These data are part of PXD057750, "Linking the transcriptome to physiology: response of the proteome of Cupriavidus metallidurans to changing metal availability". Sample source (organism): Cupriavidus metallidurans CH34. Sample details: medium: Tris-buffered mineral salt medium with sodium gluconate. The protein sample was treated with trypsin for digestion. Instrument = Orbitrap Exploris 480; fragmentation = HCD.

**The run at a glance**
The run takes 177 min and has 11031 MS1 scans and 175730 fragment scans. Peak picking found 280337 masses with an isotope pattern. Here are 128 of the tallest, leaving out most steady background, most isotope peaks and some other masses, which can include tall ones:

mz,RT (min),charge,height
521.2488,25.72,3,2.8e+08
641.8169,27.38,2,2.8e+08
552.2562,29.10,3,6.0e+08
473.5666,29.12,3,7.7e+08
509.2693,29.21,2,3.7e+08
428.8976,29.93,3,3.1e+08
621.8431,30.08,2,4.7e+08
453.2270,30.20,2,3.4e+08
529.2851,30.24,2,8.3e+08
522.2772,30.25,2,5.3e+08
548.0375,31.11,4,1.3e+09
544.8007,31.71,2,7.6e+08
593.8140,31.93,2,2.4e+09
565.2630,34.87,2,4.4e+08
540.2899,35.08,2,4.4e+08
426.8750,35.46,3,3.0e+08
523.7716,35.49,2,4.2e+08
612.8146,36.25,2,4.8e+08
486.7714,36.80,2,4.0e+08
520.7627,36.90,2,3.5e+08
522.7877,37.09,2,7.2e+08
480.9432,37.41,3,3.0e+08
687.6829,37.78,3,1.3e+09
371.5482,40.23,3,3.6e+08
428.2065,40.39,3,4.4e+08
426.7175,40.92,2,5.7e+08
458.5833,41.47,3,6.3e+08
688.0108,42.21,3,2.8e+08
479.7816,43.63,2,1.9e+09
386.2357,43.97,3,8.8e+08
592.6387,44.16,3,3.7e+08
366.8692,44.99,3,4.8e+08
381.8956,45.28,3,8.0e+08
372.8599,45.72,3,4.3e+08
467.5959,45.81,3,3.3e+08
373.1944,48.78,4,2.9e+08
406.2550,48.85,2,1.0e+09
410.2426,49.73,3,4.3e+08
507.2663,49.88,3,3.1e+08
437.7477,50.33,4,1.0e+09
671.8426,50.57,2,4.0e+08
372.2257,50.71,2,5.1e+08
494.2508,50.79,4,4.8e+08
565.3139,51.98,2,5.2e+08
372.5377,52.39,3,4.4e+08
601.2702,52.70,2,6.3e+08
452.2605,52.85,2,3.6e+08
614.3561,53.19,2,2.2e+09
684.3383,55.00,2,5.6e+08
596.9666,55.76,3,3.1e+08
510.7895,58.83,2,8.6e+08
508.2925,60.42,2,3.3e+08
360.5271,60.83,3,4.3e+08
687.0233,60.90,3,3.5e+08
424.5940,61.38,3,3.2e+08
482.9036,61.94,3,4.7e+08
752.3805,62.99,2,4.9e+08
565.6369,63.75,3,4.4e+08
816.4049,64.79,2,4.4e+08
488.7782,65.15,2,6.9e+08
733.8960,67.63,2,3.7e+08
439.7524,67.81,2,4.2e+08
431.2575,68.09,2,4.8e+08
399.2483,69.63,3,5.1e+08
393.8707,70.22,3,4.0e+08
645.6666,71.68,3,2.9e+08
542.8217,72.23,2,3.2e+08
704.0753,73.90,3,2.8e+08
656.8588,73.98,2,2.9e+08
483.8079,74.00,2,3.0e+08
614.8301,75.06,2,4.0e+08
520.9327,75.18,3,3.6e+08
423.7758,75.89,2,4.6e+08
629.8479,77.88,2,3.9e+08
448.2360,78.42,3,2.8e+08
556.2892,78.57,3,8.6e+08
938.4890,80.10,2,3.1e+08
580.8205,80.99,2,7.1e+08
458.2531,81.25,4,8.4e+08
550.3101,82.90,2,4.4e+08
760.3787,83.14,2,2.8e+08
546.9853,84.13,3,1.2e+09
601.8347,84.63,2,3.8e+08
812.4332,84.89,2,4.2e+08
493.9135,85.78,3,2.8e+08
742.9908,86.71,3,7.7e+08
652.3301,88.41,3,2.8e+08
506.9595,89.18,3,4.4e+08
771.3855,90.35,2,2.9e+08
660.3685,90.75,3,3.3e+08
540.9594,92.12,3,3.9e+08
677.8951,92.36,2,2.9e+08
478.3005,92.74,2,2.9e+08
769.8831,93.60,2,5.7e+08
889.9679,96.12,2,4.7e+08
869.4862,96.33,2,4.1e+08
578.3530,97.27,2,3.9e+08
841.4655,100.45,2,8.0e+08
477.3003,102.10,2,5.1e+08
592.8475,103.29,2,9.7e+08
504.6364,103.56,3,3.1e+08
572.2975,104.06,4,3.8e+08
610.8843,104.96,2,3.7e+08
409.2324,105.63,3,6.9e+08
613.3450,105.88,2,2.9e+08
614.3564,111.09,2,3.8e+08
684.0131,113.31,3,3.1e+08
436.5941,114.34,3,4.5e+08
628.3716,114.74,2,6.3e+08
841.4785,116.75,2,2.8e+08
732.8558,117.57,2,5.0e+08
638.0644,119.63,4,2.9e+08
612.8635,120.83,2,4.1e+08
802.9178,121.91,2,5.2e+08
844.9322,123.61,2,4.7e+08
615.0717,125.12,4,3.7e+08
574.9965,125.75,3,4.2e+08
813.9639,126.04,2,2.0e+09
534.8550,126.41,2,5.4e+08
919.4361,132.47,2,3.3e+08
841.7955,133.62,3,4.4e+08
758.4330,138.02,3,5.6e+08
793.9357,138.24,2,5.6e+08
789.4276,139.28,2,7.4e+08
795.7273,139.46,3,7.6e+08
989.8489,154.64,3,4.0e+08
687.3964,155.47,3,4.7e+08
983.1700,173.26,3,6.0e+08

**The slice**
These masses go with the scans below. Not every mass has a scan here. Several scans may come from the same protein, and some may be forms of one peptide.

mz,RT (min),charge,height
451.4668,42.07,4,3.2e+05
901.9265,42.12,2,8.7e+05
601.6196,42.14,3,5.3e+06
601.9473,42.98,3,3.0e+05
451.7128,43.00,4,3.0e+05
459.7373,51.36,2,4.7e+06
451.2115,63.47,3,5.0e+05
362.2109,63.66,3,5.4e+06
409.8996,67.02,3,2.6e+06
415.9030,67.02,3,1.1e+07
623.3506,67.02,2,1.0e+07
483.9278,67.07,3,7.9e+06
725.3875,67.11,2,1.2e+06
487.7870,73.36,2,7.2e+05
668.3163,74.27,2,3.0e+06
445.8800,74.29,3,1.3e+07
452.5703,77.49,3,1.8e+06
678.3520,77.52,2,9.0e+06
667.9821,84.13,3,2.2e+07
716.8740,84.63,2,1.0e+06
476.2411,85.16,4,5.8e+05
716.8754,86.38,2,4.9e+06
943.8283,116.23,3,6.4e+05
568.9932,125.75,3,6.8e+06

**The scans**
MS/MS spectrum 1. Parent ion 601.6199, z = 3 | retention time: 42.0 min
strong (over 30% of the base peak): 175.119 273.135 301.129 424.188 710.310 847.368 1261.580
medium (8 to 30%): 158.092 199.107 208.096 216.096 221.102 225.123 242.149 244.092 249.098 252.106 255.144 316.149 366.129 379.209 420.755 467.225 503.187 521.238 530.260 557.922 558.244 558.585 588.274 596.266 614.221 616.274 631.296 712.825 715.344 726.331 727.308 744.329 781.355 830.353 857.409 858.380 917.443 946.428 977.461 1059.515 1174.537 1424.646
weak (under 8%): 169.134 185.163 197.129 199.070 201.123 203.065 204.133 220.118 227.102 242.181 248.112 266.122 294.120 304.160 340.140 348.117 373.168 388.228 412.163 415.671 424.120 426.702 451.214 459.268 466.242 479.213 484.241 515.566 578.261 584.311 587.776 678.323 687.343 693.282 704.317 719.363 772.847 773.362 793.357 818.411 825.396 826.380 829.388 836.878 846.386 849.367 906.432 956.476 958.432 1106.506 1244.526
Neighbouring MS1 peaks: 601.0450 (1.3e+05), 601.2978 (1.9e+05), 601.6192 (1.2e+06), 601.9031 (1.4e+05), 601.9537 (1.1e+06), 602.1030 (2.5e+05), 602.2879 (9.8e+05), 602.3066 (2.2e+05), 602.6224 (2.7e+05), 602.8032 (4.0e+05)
Fragment matches:
175.119,y(1)+
304.160,y(2)+
467.225,y(3)+
596.266,y(4)+
710.310,y(5)+
847.368,y(6)+
424.188,y(6)++
946.428,y(7)+
1059.515,y(8)+
530.260,y(8)++
1174.537,y(9)+
587.776,y(9)++
1261.580,y(10)+
631.296,y(10)++
1424.646,y(11)+
712.825,y(11)++
781.355,y(12)++
521.238,y(12)+++
242.149,b(2)+
379.209,b(3)+
744.329,b(6)+
857.409,b(7)+
956.476,b(8)+
158.092,y(1)-NH3+
578.261,y(4)-H2O+
693.282,y(5)-NH3+
415.671,y(6)-NH3++
704.317,y(11)-NH3++
772.847,y(12)-NH3++
836.878,y(13)-NH3++
225.123,b(2)-NH3+
727.308,b(6)-NH3+
203.065,int SD
216.096,int NE-CO
244.092,int NE
252.106,int HN
266.122,int QH
273.135,int HY-CO
301.129,int HY
316.149,int SDL
348.117,int YSD-H2O
366.129,int YSD
479.213,int YSDL
503.187,int HYSD
588.274,y(9)++ iso1
Peptide candidates:
1) IQHYSDLVHNEYER, 99%

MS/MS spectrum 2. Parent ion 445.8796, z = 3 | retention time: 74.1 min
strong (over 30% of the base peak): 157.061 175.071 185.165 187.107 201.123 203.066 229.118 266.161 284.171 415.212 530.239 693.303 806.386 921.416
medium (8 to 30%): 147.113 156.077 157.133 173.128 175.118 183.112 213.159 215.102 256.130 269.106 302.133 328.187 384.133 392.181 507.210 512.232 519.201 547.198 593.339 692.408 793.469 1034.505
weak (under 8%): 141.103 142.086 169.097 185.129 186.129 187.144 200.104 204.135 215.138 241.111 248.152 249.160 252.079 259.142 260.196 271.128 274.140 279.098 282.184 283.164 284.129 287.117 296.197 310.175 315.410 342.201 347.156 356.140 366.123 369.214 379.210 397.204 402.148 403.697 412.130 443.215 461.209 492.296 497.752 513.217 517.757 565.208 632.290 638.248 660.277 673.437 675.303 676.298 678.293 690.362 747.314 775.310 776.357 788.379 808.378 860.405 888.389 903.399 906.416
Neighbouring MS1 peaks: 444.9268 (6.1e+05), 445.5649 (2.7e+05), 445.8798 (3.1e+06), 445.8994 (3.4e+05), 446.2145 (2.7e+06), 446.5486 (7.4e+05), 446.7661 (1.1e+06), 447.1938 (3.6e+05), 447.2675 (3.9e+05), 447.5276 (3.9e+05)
Fragment matches:
147.113,y(1)+
284.171,y(2)+
693.303,y(5)+
347.156,y(5)++
403.697,y(6)++
461.209,y(7)++
1034.505,y(8)+
517.757,y(8)++
203.066,b(2)+
302.133,b(3)+
415.212,b(4)+
530.239,b(5)+
806.386,b(7)+
921.416,b(8)+
266.161,y(2)-H2O+
513.217,y(4)-NH3+
284.129,b(3)-H2O+
397.204,b(4)-H2O+
512.232,b(5)-H2O+
788.379,b(7)-H2O+
903.399,b(8)-H2O+
175.071,a(2)+
274.140,a(3)+
328.187,int DVL
342.201,int LDL
384.133,int DMH
392.181,int DLY
443.215,int DVLD
507.210,int DLYD
547.198,int YDMH
Peptide candidates:
1) SDVLDLYDMHK, 99%

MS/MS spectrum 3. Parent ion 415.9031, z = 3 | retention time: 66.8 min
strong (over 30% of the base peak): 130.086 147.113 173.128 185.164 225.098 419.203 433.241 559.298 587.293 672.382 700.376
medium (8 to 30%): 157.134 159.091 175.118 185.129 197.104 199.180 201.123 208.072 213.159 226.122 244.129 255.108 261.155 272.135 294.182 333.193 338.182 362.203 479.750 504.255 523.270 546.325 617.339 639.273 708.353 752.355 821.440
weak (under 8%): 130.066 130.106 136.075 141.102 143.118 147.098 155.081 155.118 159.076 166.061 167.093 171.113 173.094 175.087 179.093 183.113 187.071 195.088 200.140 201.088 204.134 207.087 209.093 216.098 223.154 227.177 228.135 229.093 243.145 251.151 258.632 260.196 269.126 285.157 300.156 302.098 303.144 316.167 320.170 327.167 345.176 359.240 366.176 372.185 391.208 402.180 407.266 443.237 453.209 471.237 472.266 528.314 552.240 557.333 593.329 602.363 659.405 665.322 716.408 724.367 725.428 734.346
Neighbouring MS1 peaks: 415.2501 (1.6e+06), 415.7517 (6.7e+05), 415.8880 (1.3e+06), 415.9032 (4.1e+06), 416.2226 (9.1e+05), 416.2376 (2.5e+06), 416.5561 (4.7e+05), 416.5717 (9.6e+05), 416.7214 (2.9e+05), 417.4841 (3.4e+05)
Fragment matches:
147.113,y(1)+
261.155,y(2)+
362.203,y(3)+
433.241,y(4)+
546.325,y(5)+
659.405,y(6)+
272.135,b(2)+
419.203,b(3)+
258.632,b(4)++
587.293,b(5)+
700.376,b(6)+
130.086,y(1)-NH3+
243.145,y(2)-H2O+
244.129,y(2)-NH3+
345.176,y(3)-NH3+
173.094,y(3)-NH3++
528.314,y(5)-H2O+
255.108,b(2)-NH3+
402.180,b(3)-NH3+
391.208,a(3)+
559.298,a(5)+
672.382,a(6)+
316.167,int FPA
472.266,int RFPA
Peptide candidates:
1) DRFPALLATNK, 99%

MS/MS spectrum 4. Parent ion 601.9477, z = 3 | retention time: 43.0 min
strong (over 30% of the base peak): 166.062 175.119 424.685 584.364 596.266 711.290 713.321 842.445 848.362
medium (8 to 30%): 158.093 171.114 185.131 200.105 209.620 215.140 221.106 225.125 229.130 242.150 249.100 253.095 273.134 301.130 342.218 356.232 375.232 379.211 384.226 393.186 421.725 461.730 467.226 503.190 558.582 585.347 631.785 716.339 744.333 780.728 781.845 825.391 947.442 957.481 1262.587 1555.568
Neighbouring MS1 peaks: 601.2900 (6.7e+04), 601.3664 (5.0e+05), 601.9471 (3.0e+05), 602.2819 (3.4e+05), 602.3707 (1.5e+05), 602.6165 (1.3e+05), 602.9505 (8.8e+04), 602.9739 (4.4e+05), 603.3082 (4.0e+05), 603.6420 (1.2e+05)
Relative to scan 1, this peptide measures about 0.98 Da heavier. The peaks in common include that scan's b(2)+, b(3)+, b(6)+, y(1)+, y(3)+ and y(4)+. Shifted by that mass, divided by the ion's charge: scan 1's y(5)+ to 711.290, y(6)+ to 848.362, y(6)++ to 424.685, y(10)+ to 1262.587, y(10)++ to 631.785.
Fragment matches:
175.119,y(1)+
467.226,y(3)+
596.266,y(4)+
711.290,y(5)+
848.362,y(6)+
424.685,y(6)++
1262.587,y(10)+
631.785,y(10)++
713.321,y(11)++
781.845,y(12)++
242.150,b(2)+
379.211,b(3)+
744.333,b(6)+
158.093,y(1)-NH3+
225.125,b(2)-NH3+
716.339,a(6)+
253.095,int HN(deam)
273.134,int HY-CO
301.130,int HY
503.190,int HYSD
Peptide candidates:
1) IQHYSDLVHN(deam)EYER, 99%

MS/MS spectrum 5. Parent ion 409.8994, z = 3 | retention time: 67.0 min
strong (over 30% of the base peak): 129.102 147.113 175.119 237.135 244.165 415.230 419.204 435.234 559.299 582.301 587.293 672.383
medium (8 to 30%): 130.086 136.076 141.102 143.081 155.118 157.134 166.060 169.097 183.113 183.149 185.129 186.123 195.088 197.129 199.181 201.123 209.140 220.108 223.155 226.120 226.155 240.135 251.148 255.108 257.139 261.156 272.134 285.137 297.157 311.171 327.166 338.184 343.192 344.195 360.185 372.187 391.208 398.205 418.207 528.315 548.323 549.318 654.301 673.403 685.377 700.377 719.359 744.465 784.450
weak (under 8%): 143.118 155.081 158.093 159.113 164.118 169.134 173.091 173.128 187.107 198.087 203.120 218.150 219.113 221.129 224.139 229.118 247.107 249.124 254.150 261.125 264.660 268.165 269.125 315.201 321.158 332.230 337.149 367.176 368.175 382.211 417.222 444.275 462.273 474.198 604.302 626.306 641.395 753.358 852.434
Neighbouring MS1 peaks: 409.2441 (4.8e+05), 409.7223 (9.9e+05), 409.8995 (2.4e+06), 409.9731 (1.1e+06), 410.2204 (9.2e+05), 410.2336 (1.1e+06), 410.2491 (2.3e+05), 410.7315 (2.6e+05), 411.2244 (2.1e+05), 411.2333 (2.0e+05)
Against scan 3, the neutral mass is about 18.01 Da lighter. Shared peaks include that scan's b(2)+, b(3)+, b(5)+, b(6)+, y(1)+ and y(2)+. Moved by the same mass: that scan's y(3)+ to 344.195, y(4)+ to 415.230, y(5)+ to 528.315, y(6)+ to 641.395.
Fragment matches:
147.113,y(1)+
261.156,y(2)+
344.195,y(3)+
415.230,y(4)+
528.315,y(5)+
264.660,y(5)++
641.395,y(6)+
272.134,b(2)+
419.204,b(3)+
587.293,b(5)+
700.377,b(6)+
129.102,y(1)-H2O+
130.086,y(1)-NH3+
327.166,y(3)-NH3+
398.205,y(4)-NH3+
548.323,y(10)-NH3++
255.108,b(2)-NH3+
391.208,a(3)+
559.299,a(5)+
672.383,a(6)+
268.165,int LAT(-h2o)
269.125,int AT(-h2o)N
382.211,int LAT(-h2o)N
Peptide candidates:
1) DRFPALLAT(-h2o)NK, 90%

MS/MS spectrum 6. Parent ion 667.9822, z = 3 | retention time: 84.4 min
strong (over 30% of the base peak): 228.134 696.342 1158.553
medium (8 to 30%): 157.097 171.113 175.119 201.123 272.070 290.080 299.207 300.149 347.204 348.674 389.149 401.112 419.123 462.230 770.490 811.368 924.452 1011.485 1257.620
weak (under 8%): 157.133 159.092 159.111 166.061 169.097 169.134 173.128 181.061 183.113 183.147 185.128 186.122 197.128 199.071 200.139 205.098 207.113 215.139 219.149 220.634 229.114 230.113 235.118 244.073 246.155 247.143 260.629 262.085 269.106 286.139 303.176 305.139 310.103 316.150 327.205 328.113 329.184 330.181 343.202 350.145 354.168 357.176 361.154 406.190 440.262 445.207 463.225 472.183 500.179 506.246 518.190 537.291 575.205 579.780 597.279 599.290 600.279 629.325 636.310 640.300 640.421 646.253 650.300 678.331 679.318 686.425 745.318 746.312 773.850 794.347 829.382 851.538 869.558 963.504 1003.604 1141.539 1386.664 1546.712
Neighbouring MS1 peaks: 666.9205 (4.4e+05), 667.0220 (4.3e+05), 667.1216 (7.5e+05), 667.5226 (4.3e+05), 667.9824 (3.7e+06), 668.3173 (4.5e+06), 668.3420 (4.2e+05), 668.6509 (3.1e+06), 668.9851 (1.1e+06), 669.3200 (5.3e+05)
Fragment matches:
175.119,y(1)+
246.155,y(2)+
347.204,y(3)+
462.230,y(4)+
599.290,y(5)+
300.149,y(5)++
696.342,y(6)+
348.674,y(6)++
811.368,y(7)+
406.190,y(7)++
924.452,y(8)+
1011.485,y(9)+
506.246,y(9)++
1158.553,y(10)+
579.780,y(10)++
1257.620,y(11)+
1386.664,y(12)+
773.850,y(13)++
171.113,b(2)+
228.134,b(3)+
327.205,b(4)+
745.318,b(7)+
330.181,y(3)-NH3+
445.207,y(4)-NH3+
678.331,y(6)-H2O+
679.318,y(6)-NH3+
794.347,y(7)-NH3+
200.139,a(3)+
299.207,a(4)+
157.097,int GV
173.128,int SL-CO
183.113,int SL-H2O
201.123,int SL
219.149,int VF-CO
235.118,int PH
247.143,int VF
262.085,int EC(cam)-CO
272.070,int EC(cam)-H2O
286.139,int GVE
290.080,int EC(cam)
316.150,int SLD
350.145,int DPH
357.176,int AGVE
389.149,int VEC(cam)
401.112,int EC(cam)E-H2O
419.123,int EC(cam)E
518.190,int VEC(cam)E
Peptide candidates:
1) VAGVEC(cam)EVFSLDPHDTAR, 99%

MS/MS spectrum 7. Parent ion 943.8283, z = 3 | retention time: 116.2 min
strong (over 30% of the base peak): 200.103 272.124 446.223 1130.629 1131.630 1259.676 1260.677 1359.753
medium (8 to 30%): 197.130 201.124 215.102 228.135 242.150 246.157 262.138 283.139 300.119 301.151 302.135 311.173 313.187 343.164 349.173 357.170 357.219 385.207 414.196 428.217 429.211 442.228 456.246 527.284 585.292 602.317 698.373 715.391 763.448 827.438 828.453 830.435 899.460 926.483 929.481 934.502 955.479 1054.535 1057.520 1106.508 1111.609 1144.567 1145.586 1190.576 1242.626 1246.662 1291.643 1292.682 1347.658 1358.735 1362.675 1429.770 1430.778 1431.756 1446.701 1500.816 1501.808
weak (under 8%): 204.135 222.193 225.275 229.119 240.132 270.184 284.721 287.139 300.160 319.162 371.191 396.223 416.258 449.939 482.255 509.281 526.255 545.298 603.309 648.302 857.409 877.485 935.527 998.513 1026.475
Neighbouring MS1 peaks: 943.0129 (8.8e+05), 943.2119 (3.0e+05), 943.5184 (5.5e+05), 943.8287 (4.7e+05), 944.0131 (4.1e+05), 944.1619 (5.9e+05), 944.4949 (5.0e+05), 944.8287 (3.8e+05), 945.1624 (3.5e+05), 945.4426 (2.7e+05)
Fragment matches:
262.138,y(2)+
349.173,y(3)+
446.223,y(4)+
545.298,y(5)+
602.317,y(6)+
715.391,y(7)+
830.435,y(8)+
929.481,y(9)+
1144.567,y(11)+
1291.643,y(12)+
1362.675,y(13)+
200.103,b(2)+
301.151,b(3)+
899.460,b(9)+
998.513,b(10)+
1111.609,b(11)+
428.217,y(4)-H2O+
215.102,y(4)-NH3++
527.284,y(5)-H2O+
585.292,y(6)-NH3+
698.373,y(7)-NH3+
456.246,y(9)-H2O++
283.139,b(3)-H2O+
396.223,b(4)-H2O+
300.119,int PSD
371.191,int LEQ
385.207,int VDIG
429.211,int EGGK(cam)
Peptide candidates:
1) AQTIGEGGK(cam)VLEQVAFSQVDIGVPSDK, 70%

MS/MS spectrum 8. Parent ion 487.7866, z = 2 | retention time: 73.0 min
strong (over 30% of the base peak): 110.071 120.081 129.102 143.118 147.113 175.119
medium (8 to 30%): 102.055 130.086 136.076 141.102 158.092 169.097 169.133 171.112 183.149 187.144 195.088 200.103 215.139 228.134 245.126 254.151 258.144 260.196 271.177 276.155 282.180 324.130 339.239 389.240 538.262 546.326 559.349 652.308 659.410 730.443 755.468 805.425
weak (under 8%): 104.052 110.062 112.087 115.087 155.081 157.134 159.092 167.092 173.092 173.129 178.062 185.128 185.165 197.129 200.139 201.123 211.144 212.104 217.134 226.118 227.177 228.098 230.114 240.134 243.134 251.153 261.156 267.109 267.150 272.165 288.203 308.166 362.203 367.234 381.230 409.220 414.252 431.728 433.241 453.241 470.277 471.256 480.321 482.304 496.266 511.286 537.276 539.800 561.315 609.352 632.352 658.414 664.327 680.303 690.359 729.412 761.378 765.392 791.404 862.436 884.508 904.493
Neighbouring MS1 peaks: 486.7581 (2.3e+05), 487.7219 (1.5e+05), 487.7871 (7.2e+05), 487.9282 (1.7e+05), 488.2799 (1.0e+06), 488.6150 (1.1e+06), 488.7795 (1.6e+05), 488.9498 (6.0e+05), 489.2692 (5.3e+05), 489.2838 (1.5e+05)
Compared with scan 3, this peptide measures about 271.13 Da lighter. Recurring here: scan 3's y(1)+, y(2)+, y(3)+, y(4)+, y(5)+ and y(6)+.
Fragment matches:
147.113,y(1)+
261.156,y(2)+
362.203,y(3)+
433.241,y(4)+
546.326,y(5)+
659.410,y(6)+
730.443,y(7)+
414.252,y(8)++
245.126,b(2)+
129.102,y(1)-H2O+
130.086,y(1)-NH3+
217.134,a(2)+
120.081,imm(F)
Peptide candidates:
1) FPALLATNK, 99%
Probable second peptide in the scan: GLTIGHEPVGIIEK (3+, m/z 488.28): b(2)+ 171.112, y(2)+ 276.155, y(3)+ 389.240, y(6)+ 658.414, y(7)+ 755.468, b(8)+ 805.425, y(8)+ 884.508, b(9)+ 904.493

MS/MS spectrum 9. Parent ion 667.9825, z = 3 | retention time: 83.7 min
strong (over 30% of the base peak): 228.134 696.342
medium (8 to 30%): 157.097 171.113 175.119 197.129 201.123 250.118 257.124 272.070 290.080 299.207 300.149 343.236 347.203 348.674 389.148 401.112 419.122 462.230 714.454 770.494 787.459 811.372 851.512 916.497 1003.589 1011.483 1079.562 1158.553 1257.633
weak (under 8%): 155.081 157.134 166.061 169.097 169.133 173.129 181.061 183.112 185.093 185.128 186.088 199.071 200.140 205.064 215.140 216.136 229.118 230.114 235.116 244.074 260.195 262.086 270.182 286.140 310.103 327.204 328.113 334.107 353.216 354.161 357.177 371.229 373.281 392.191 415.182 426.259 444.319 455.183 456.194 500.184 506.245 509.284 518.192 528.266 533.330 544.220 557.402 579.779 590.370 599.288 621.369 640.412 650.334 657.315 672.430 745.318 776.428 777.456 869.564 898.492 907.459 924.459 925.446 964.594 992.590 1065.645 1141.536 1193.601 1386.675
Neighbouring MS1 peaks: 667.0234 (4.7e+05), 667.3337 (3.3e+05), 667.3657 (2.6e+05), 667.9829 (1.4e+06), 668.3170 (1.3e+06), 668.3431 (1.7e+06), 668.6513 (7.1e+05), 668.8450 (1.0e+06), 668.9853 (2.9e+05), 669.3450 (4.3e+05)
The same precursor as scan 6. The peaks in common include that scan's y(6)++, y(7)+, y(8)+, y(9)+, y(9)++, y(10)+, y(10)++ and y(12)+.
Fragment matches:
175.119,y(1)+
347.203,y(3)+
462.230,y(4)+
599.288,y(5)+
300.149,y(5)++
696.342,y(6)+
348.674,y(6)++
811.372,y(7)+
924.459,y(8)+
1011.483,y(9)+
506.245,y(9)++
1158.553,y(10)+
579.779,y(10)++
1386.675,y(12)+
171.113,b(2)+
228.134,b(3)+
327.204,b(4)+
745.318,b(7)+
1141.536,y(10)-NH3+
200.140,a(3)+
299.207,a(4)+
157.097,int GV
173.129,int SL-CO
183.112,int SL-H2O
201.123,int SL
229.118,int VE
262.086,int EC(cam)-CO
272.070,int EC(cam)-H2O
286.140,int GVE
290.080,int EC(cam)
357.177,int AGVE
389.148,int VEC(cam)
401.112,int EC(cam)E-H2O
419.122,int EC(cam)E
518.192,int VEC(cam)E
Peptide candidates:
1) VAGVEC(cam)EVFSLDPHDTAR, 99%
Probable second peptide in the scan: AANYEDDIALLK (2+, m/z 668.34): b(3)+ 257.124, y(2)+ 260.195, y(3)+ 373.281, y(4)+ 444.319, y(5)+ 557.402, y(6)+ 672.430, y(7)+ 787.459, y(8)+ 916.497, y(9)+ 1079.562, y(10)+ 1193.601

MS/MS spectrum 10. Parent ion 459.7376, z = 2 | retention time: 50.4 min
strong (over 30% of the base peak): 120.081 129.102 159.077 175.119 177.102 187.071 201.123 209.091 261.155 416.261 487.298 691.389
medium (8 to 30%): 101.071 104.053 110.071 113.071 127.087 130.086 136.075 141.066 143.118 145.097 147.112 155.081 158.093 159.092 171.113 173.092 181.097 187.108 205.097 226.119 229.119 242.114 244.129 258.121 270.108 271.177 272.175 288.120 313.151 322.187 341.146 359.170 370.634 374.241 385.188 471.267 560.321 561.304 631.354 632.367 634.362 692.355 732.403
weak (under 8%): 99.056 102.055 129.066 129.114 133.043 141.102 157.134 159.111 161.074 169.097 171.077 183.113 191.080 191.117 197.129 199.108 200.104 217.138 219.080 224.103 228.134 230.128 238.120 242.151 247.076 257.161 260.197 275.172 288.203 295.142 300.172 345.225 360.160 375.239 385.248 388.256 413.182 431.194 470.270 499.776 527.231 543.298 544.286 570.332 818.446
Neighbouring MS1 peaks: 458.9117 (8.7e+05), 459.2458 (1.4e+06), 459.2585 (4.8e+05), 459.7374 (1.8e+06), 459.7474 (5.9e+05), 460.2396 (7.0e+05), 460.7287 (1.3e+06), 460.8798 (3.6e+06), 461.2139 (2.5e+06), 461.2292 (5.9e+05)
Fragment matches:
147.112,y(1)+
261.155,y(2)+
374.241,y(3)+
560.321,y(4)+
631.354,y(5)+
732.403,y(6)+
187.071,b(2)+
288.120,b(3)+
129.102,y(1)-H2O+
130.086,y(1)-NH3+
244.129,y(2)-NH3+
543.298,y(4)-NH3+
270.108,b(3)-H2O+
341.146,b(4)-H2O+
159.077,a(2)+
359.170,int TAW
159.092,imm(W)
Peptide candidates:
1) DATAWLNK, 99%

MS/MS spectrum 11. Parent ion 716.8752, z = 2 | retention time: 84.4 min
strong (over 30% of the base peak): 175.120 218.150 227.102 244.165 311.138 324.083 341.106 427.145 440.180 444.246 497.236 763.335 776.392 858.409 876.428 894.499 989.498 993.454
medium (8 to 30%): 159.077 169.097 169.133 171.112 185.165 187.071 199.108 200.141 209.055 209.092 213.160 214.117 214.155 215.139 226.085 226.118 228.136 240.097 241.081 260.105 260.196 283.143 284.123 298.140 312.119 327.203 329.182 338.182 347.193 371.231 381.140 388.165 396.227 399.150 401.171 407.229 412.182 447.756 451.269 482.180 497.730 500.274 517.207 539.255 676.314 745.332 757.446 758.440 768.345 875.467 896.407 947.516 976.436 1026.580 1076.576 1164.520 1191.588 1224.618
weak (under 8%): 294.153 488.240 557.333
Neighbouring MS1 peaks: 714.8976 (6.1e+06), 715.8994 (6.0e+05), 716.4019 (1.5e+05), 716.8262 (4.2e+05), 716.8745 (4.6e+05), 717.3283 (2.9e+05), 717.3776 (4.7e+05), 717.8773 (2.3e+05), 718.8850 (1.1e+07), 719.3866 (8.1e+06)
Fragment matches:
218.150,y(2)+
347.193,y(3)+
444.246,y(4)+
557.333,y(5)+
757.446,y(7)+
894.499,y(8)+
447.756,y(8)++
226.085,b(2)+
341.106,b(3)+
440.180,b(4)+
539.255,b(5)+
676.314,b(6)+
763.335,b(7)+
876.428,b(8)+
989.498,b(9)+
200.141,y(2)-H2O+
329.182,y(3)-H2O+
327.203,y(6)-NH3++
209.055,b(2)-NH3+
324.083,b(3)-NH3+
745.332,b(7)-H2O+
858.409,b(8)-H2O+
412.182,a(4)+
298.140,int PEA
338.182,int HSL
451.269,int HSLI
Peptide candidates:
1) (pyro)-QNDVVHSLIPEAK, 99%

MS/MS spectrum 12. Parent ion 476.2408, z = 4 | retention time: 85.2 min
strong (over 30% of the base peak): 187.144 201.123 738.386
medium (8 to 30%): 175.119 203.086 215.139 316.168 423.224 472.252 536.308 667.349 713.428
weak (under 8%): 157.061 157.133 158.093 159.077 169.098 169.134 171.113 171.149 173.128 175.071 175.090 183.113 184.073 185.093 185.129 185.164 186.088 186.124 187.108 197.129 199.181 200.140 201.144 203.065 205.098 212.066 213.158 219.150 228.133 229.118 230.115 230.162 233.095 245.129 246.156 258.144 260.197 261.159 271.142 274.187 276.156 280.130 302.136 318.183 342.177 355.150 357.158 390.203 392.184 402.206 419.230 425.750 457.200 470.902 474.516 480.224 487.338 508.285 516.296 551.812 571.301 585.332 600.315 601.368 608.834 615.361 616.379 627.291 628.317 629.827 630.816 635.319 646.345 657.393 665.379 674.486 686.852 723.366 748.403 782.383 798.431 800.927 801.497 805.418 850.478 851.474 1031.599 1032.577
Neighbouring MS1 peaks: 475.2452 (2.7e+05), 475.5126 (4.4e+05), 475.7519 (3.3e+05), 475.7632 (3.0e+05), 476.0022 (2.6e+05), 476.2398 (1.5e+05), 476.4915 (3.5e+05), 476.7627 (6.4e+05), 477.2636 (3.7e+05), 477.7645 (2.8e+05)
Relative to scan 2, this peptide measures about 566.32 Da heavier. Shared peaks include scan 2's b(2)+ and b(3)+. Shifted by that mass, divided by the ion's charge: scan 2's y(1)+ to 713.428 (y(6)+ here), y(2)+ to 850.478 (y(7)+ here), y(6)++ to 686.852 (y(11)++ here), y(8)++ to 800.927 (y(13)++ here).
Fragment matches:
175.119,y(1)+
472.252,y(4)+
585.332,y(5)+
713.428,y(6)+
850.478,y(7)+
425.750,y(7)++
686.852,y(11)++
800.927,y(13)++
203.065,b(2)+
302.136,b(3)+
158.093,y(1)-NH3+
175.071,a(2)+
Peptide candidates:
1) SDVLDLYDMHKLPAER, 90%
Probable second peptide in the scan: TLAMIFEK (2+, m/z 476.76): b(2)+ 215.139, y(2)+ 276.156, y(3)+ 423.224, y(4)+ 536.308, y(5)+ 667.349, y(6)+ 738.386

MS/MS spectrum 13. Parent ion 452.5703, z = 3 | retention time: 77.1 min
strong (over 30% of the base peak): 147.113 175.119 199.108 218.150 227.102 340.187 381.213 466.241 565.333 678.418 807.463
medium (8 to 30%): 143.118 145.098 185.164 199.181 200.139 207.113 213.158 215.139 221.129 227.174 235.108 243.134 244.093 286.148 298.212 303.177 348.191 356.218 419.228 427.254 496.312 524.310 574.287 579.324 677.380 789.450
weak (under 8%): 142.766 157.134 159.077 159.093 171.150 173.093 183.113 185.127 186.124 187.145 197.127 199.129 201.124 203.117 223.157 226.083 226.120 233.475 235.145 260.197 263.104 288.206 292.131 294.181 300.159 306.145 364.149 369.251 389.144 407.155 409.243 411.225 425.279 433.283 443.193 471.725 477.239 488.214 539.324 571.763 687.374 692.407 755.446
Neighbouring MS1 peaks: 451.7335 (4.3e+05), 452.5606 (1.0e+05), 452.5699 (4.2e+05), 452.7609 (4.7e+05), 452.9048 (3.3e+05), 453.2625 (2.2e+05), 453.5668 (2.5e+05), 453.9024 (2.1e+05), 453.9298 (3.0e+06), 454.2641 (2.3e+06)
Fragment matches:
175.119,y(1)+
303.177,y(2)+
466.241,y(3)+
579.324,y(4)+
692.407,y(5)+
244.093,b(2)+
407.155,b(3)+
286.148,y(2)-NH3+
226.083,b(2)-H2O+
389.144,b(3)-H2O+
488.214,b(4)-H2O+
Peptide candidates:
1) ENYVGTLIYQR, 95%

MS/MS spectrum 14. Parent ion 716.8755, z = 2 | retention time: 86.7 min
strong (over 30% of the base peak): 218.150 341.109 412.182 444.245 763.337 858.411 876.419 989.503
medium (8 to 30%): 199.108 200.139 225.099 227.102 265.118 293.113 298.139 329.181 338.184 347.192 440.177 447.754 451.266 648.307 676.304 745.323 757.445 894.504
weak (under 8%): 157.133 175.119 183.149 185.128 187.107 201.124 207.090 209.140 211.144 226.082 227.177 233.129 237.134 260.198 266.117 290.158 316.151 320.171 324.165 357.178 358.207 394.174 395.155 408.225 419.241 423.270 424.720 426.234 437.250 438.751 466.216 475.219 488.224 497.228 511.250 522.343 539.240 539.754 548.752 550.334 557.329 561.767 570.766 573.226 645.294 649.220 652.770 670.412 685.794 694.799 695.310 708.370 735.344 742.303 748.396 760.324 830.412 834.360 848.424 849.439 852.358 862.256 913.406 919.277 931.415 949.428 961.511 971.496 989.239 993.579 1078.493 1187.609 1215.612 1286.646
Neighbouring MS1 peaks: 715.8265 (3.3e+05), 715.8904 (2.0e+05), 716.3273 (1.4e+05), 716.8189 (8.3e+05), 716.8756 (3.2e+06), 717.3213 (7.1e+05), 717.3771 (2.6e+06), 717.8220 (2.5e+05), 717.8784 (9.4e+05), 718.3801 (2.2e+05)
Same precursor as scan 11, but 2 min later. Shared peaks include scan 11's b(9)+, y(2)+, y(3)+, y(4)+, y(5)+, y(7)+, y(8)+ and y(8)++.
Fragment matches:
218.150,y(2)+
347.192,y(3)+
444.245,y(4)+
557.329,y(5)+
670.412,y(6)+
757.445,y(7)+
894.504,y(8)+
447.754,y(8)++
993.579,y(9)+
226.082,b(2)+
341.109,b(3)+
440.177,b(4)+
539.240,b(5)+
676.304,b(6)+
763.337,b(7)+
876.419,b(8)+
989.503,b(9)+
1286.646,b(12)+
200.139,y(2)-H2O+
201.124,y(2)-NH3+
329.181,y(3)-H2O+
426.234,y(4)-H2O+
438.751,y(8)-H2O++
745.323,b(7)-H2O+
858.411,b(8)-H2O+
971.496,b(9)-H2O+
412.182,a(4)+
511.250,a(5)+
648.307,a(6)+
735.344,a(7)+
848.424,a(8)+
961.511,a(9)+
183.149,int IP-CO
199.108,int PE-CO
207.090,int HS-H2O
209.140,int VH-CO
211.144,int IP
225.099,int HS
227.102,int PE
227.177,int LI
237.134,int VH
298.139,int PEA
320.171,int HSL-H2O
324.165,int VHS
338.184,int HSL
437.250,int VHSL
451.266,int HSLI
Peptide candidates:
1) (pyro)-QNDVVHSLIPEAK, 99%

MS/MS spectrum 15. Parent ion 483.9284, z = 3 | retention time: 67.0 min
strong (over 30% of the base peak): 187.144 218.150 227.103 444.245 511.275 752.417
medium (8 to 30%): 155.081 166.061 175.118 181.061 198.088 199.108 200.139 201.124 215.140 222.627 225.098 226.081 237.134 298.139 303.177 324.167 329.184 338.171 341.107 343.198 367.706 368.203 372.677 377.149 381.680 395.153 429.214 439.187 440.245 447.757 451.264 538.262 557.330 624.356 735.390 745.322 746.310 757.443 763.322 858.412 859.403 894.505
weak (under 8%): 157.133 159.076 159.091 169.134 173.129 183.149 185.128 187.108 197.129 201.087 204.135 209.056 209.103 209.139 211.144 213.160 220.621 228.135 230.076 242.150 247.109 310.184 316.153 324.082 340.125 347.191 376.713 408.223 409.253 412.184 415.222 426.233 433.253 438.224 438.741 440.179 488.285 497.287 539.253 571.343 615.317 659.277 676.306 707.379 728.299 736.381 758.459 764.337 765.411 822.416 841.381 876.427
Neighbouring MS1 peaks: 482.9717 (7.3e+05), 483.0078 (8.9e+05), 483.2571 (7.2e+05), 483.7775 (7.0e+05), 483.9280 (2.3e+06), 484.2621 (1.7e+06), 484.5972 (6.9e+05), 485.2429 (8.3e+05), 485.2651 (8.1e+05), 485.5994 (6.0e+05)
Against scan 14, the neutral mass is about 17.03 Da heavier. Shared peaks include scan 14's y(2)+, y(3)+, y(4)+, y(5)+, y(7)+, y(8)+ and y(8)++.
Fragment matches:
218.150,y(2)+
347.191,y(3)+
444.245,y(4)+
222.627,y(4)++
557.330,y(5)+
757.443,y(7)+
894.505,y(8)+
447.757,y(8)++
497.287,y(9)++
200.139,y(2)-H2O+
201.124,y(2)-NH3+
329.184,y(3)-H2O+
426.233,y(4)-H2O+
488.285,y(9)-H2O++
225.098,b(2)-H2O+
226.081,b(2)-NH3+
340.125,b(3)-H2O+
341.107,b(3)-NH3+
440.179,b(4)-NH3+
538.262,b(5)-H2O+
676.306,b(6)-NH3+
381.680,b(7)-H2O++
876.427,b(8)-NH3+
438.224,b(8)-H2O++
298.139,int PEA
324.167,int VHS
451.264,int HSLI
Peptide candidates:
1) QNDVVHSLIPEAK, 99%

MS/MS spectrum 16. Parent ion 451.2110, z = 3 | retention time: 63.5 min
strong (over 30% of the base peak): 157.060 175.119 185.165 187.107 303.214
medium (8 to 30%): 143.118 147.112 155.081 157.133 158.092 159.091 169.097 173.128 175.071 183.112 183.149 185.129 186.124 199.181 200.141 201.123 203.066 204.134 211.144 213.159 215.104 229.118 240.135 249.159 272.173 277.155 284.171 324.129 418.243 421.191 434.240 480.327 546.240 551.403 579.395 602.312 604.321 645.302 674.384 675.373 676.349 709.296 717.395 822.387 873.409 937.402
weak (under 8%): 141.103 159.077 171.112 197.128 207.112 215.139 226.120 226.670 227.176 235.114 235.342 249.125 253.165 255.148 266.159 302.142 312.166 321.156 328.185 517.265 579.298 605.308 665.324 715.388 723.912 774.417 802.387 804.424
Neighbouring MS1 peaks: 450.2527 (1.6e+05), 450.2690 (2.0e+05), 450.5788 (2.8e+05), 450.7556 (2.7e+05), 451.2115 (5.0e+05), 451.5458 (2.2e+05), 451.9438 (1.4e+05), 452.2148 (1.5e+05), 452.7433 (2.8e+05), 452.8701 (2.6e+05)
Relative to scan 2, the neutral mass is about 15.99 Da heavier. Recurring here: scan 2's b(2)+, y(1)+ and y(2)+. Moved by the same mass: scan 2's y(5)+ to 709.296.
Fragment matches:
147.112,y(1)+
284.171,y(2)+
546.240,y(4)+
709.296,y(5)+
822.387,y(6)+
937.402,y(7)+
203.066,b(2)+
266.159,y(2)-H2O+
645.302,y(5)-CH4SO+
873.409,y(7)-CH4SO+
175.071,a(2)+
Peptide candidates:
1) SDVLDLYDM(ox)HK, 90%

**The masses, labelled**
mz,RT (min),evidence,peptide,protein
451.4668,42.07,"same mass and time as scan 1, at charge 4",IQHYSDLVHNEYER,rseB
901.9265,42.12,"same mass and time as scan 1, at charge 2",IQHYSDLVHNEYER,rseB
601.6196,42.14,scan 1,IQHYSDLVHNEYER,rseB
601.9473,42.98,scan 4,IQHYSDLVHN(deam)EYER,rseB
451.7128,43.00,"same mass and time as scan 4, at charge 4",IQHYSDLVHN(deam)EYER,rseB
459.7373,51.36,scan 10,DATAWLNK,rseB
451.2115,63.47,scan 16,SDVLDLYDM(ox)HK,rseB
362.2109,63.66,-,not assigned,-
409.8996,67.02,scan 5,DRFPALLAT(-h2o)NK,rseB
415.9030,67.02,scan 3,DRFPALLATNK,rseB
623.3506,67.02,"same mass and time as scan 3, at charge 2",DRFPALLATNK,rseB
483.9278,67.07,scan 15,QNDVVHSLIPEAK,rseB
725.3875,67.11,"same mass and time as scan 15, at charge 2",QNDVVHSLIPEAK,rseB
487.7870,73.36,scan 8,FPALLATNK,rseB
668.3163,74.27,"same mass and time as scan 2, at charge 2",SDVLDLYDMHK,rseB
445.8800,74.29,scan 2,SDVLDLYDMHK,rseB
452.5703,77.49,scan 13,ENYVGTLIYQR,rseB
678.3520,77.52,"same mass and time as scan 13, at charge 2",ENYVGTLIYQR,rseB
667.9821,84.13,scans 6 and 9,VAGVEC(cam)EVFSLDPHDTAR,rseB
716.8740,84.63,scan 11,(pyro)-QNDVVHSLIPEAK,rseB
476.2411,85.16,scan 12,SDVLDLYDMHKLPAER,rseB
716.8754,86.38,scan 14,(pyro)-QNDVVHSLIPEAK,rseB
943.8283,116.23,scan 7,AQTIGEGGK(cam)VLEQVAFSQVDIGVPSDK (uncertain),"rseB, if the peptide is right"
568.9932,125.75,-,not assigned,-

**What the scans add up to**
- Scans 1, 2, 3, 4, 5, 6, 8, 9, 10, 11, 12, 13, 14, 15 and 16: 9 peptides of Anti-sigma factor, negative regulator of sigma24 activity (rseB, Q1LKM6). These scans cover residues 47-54, 62-72, 81-94, 108-120 and 131-175 of its 359 residues. Scan 7 may belong here too.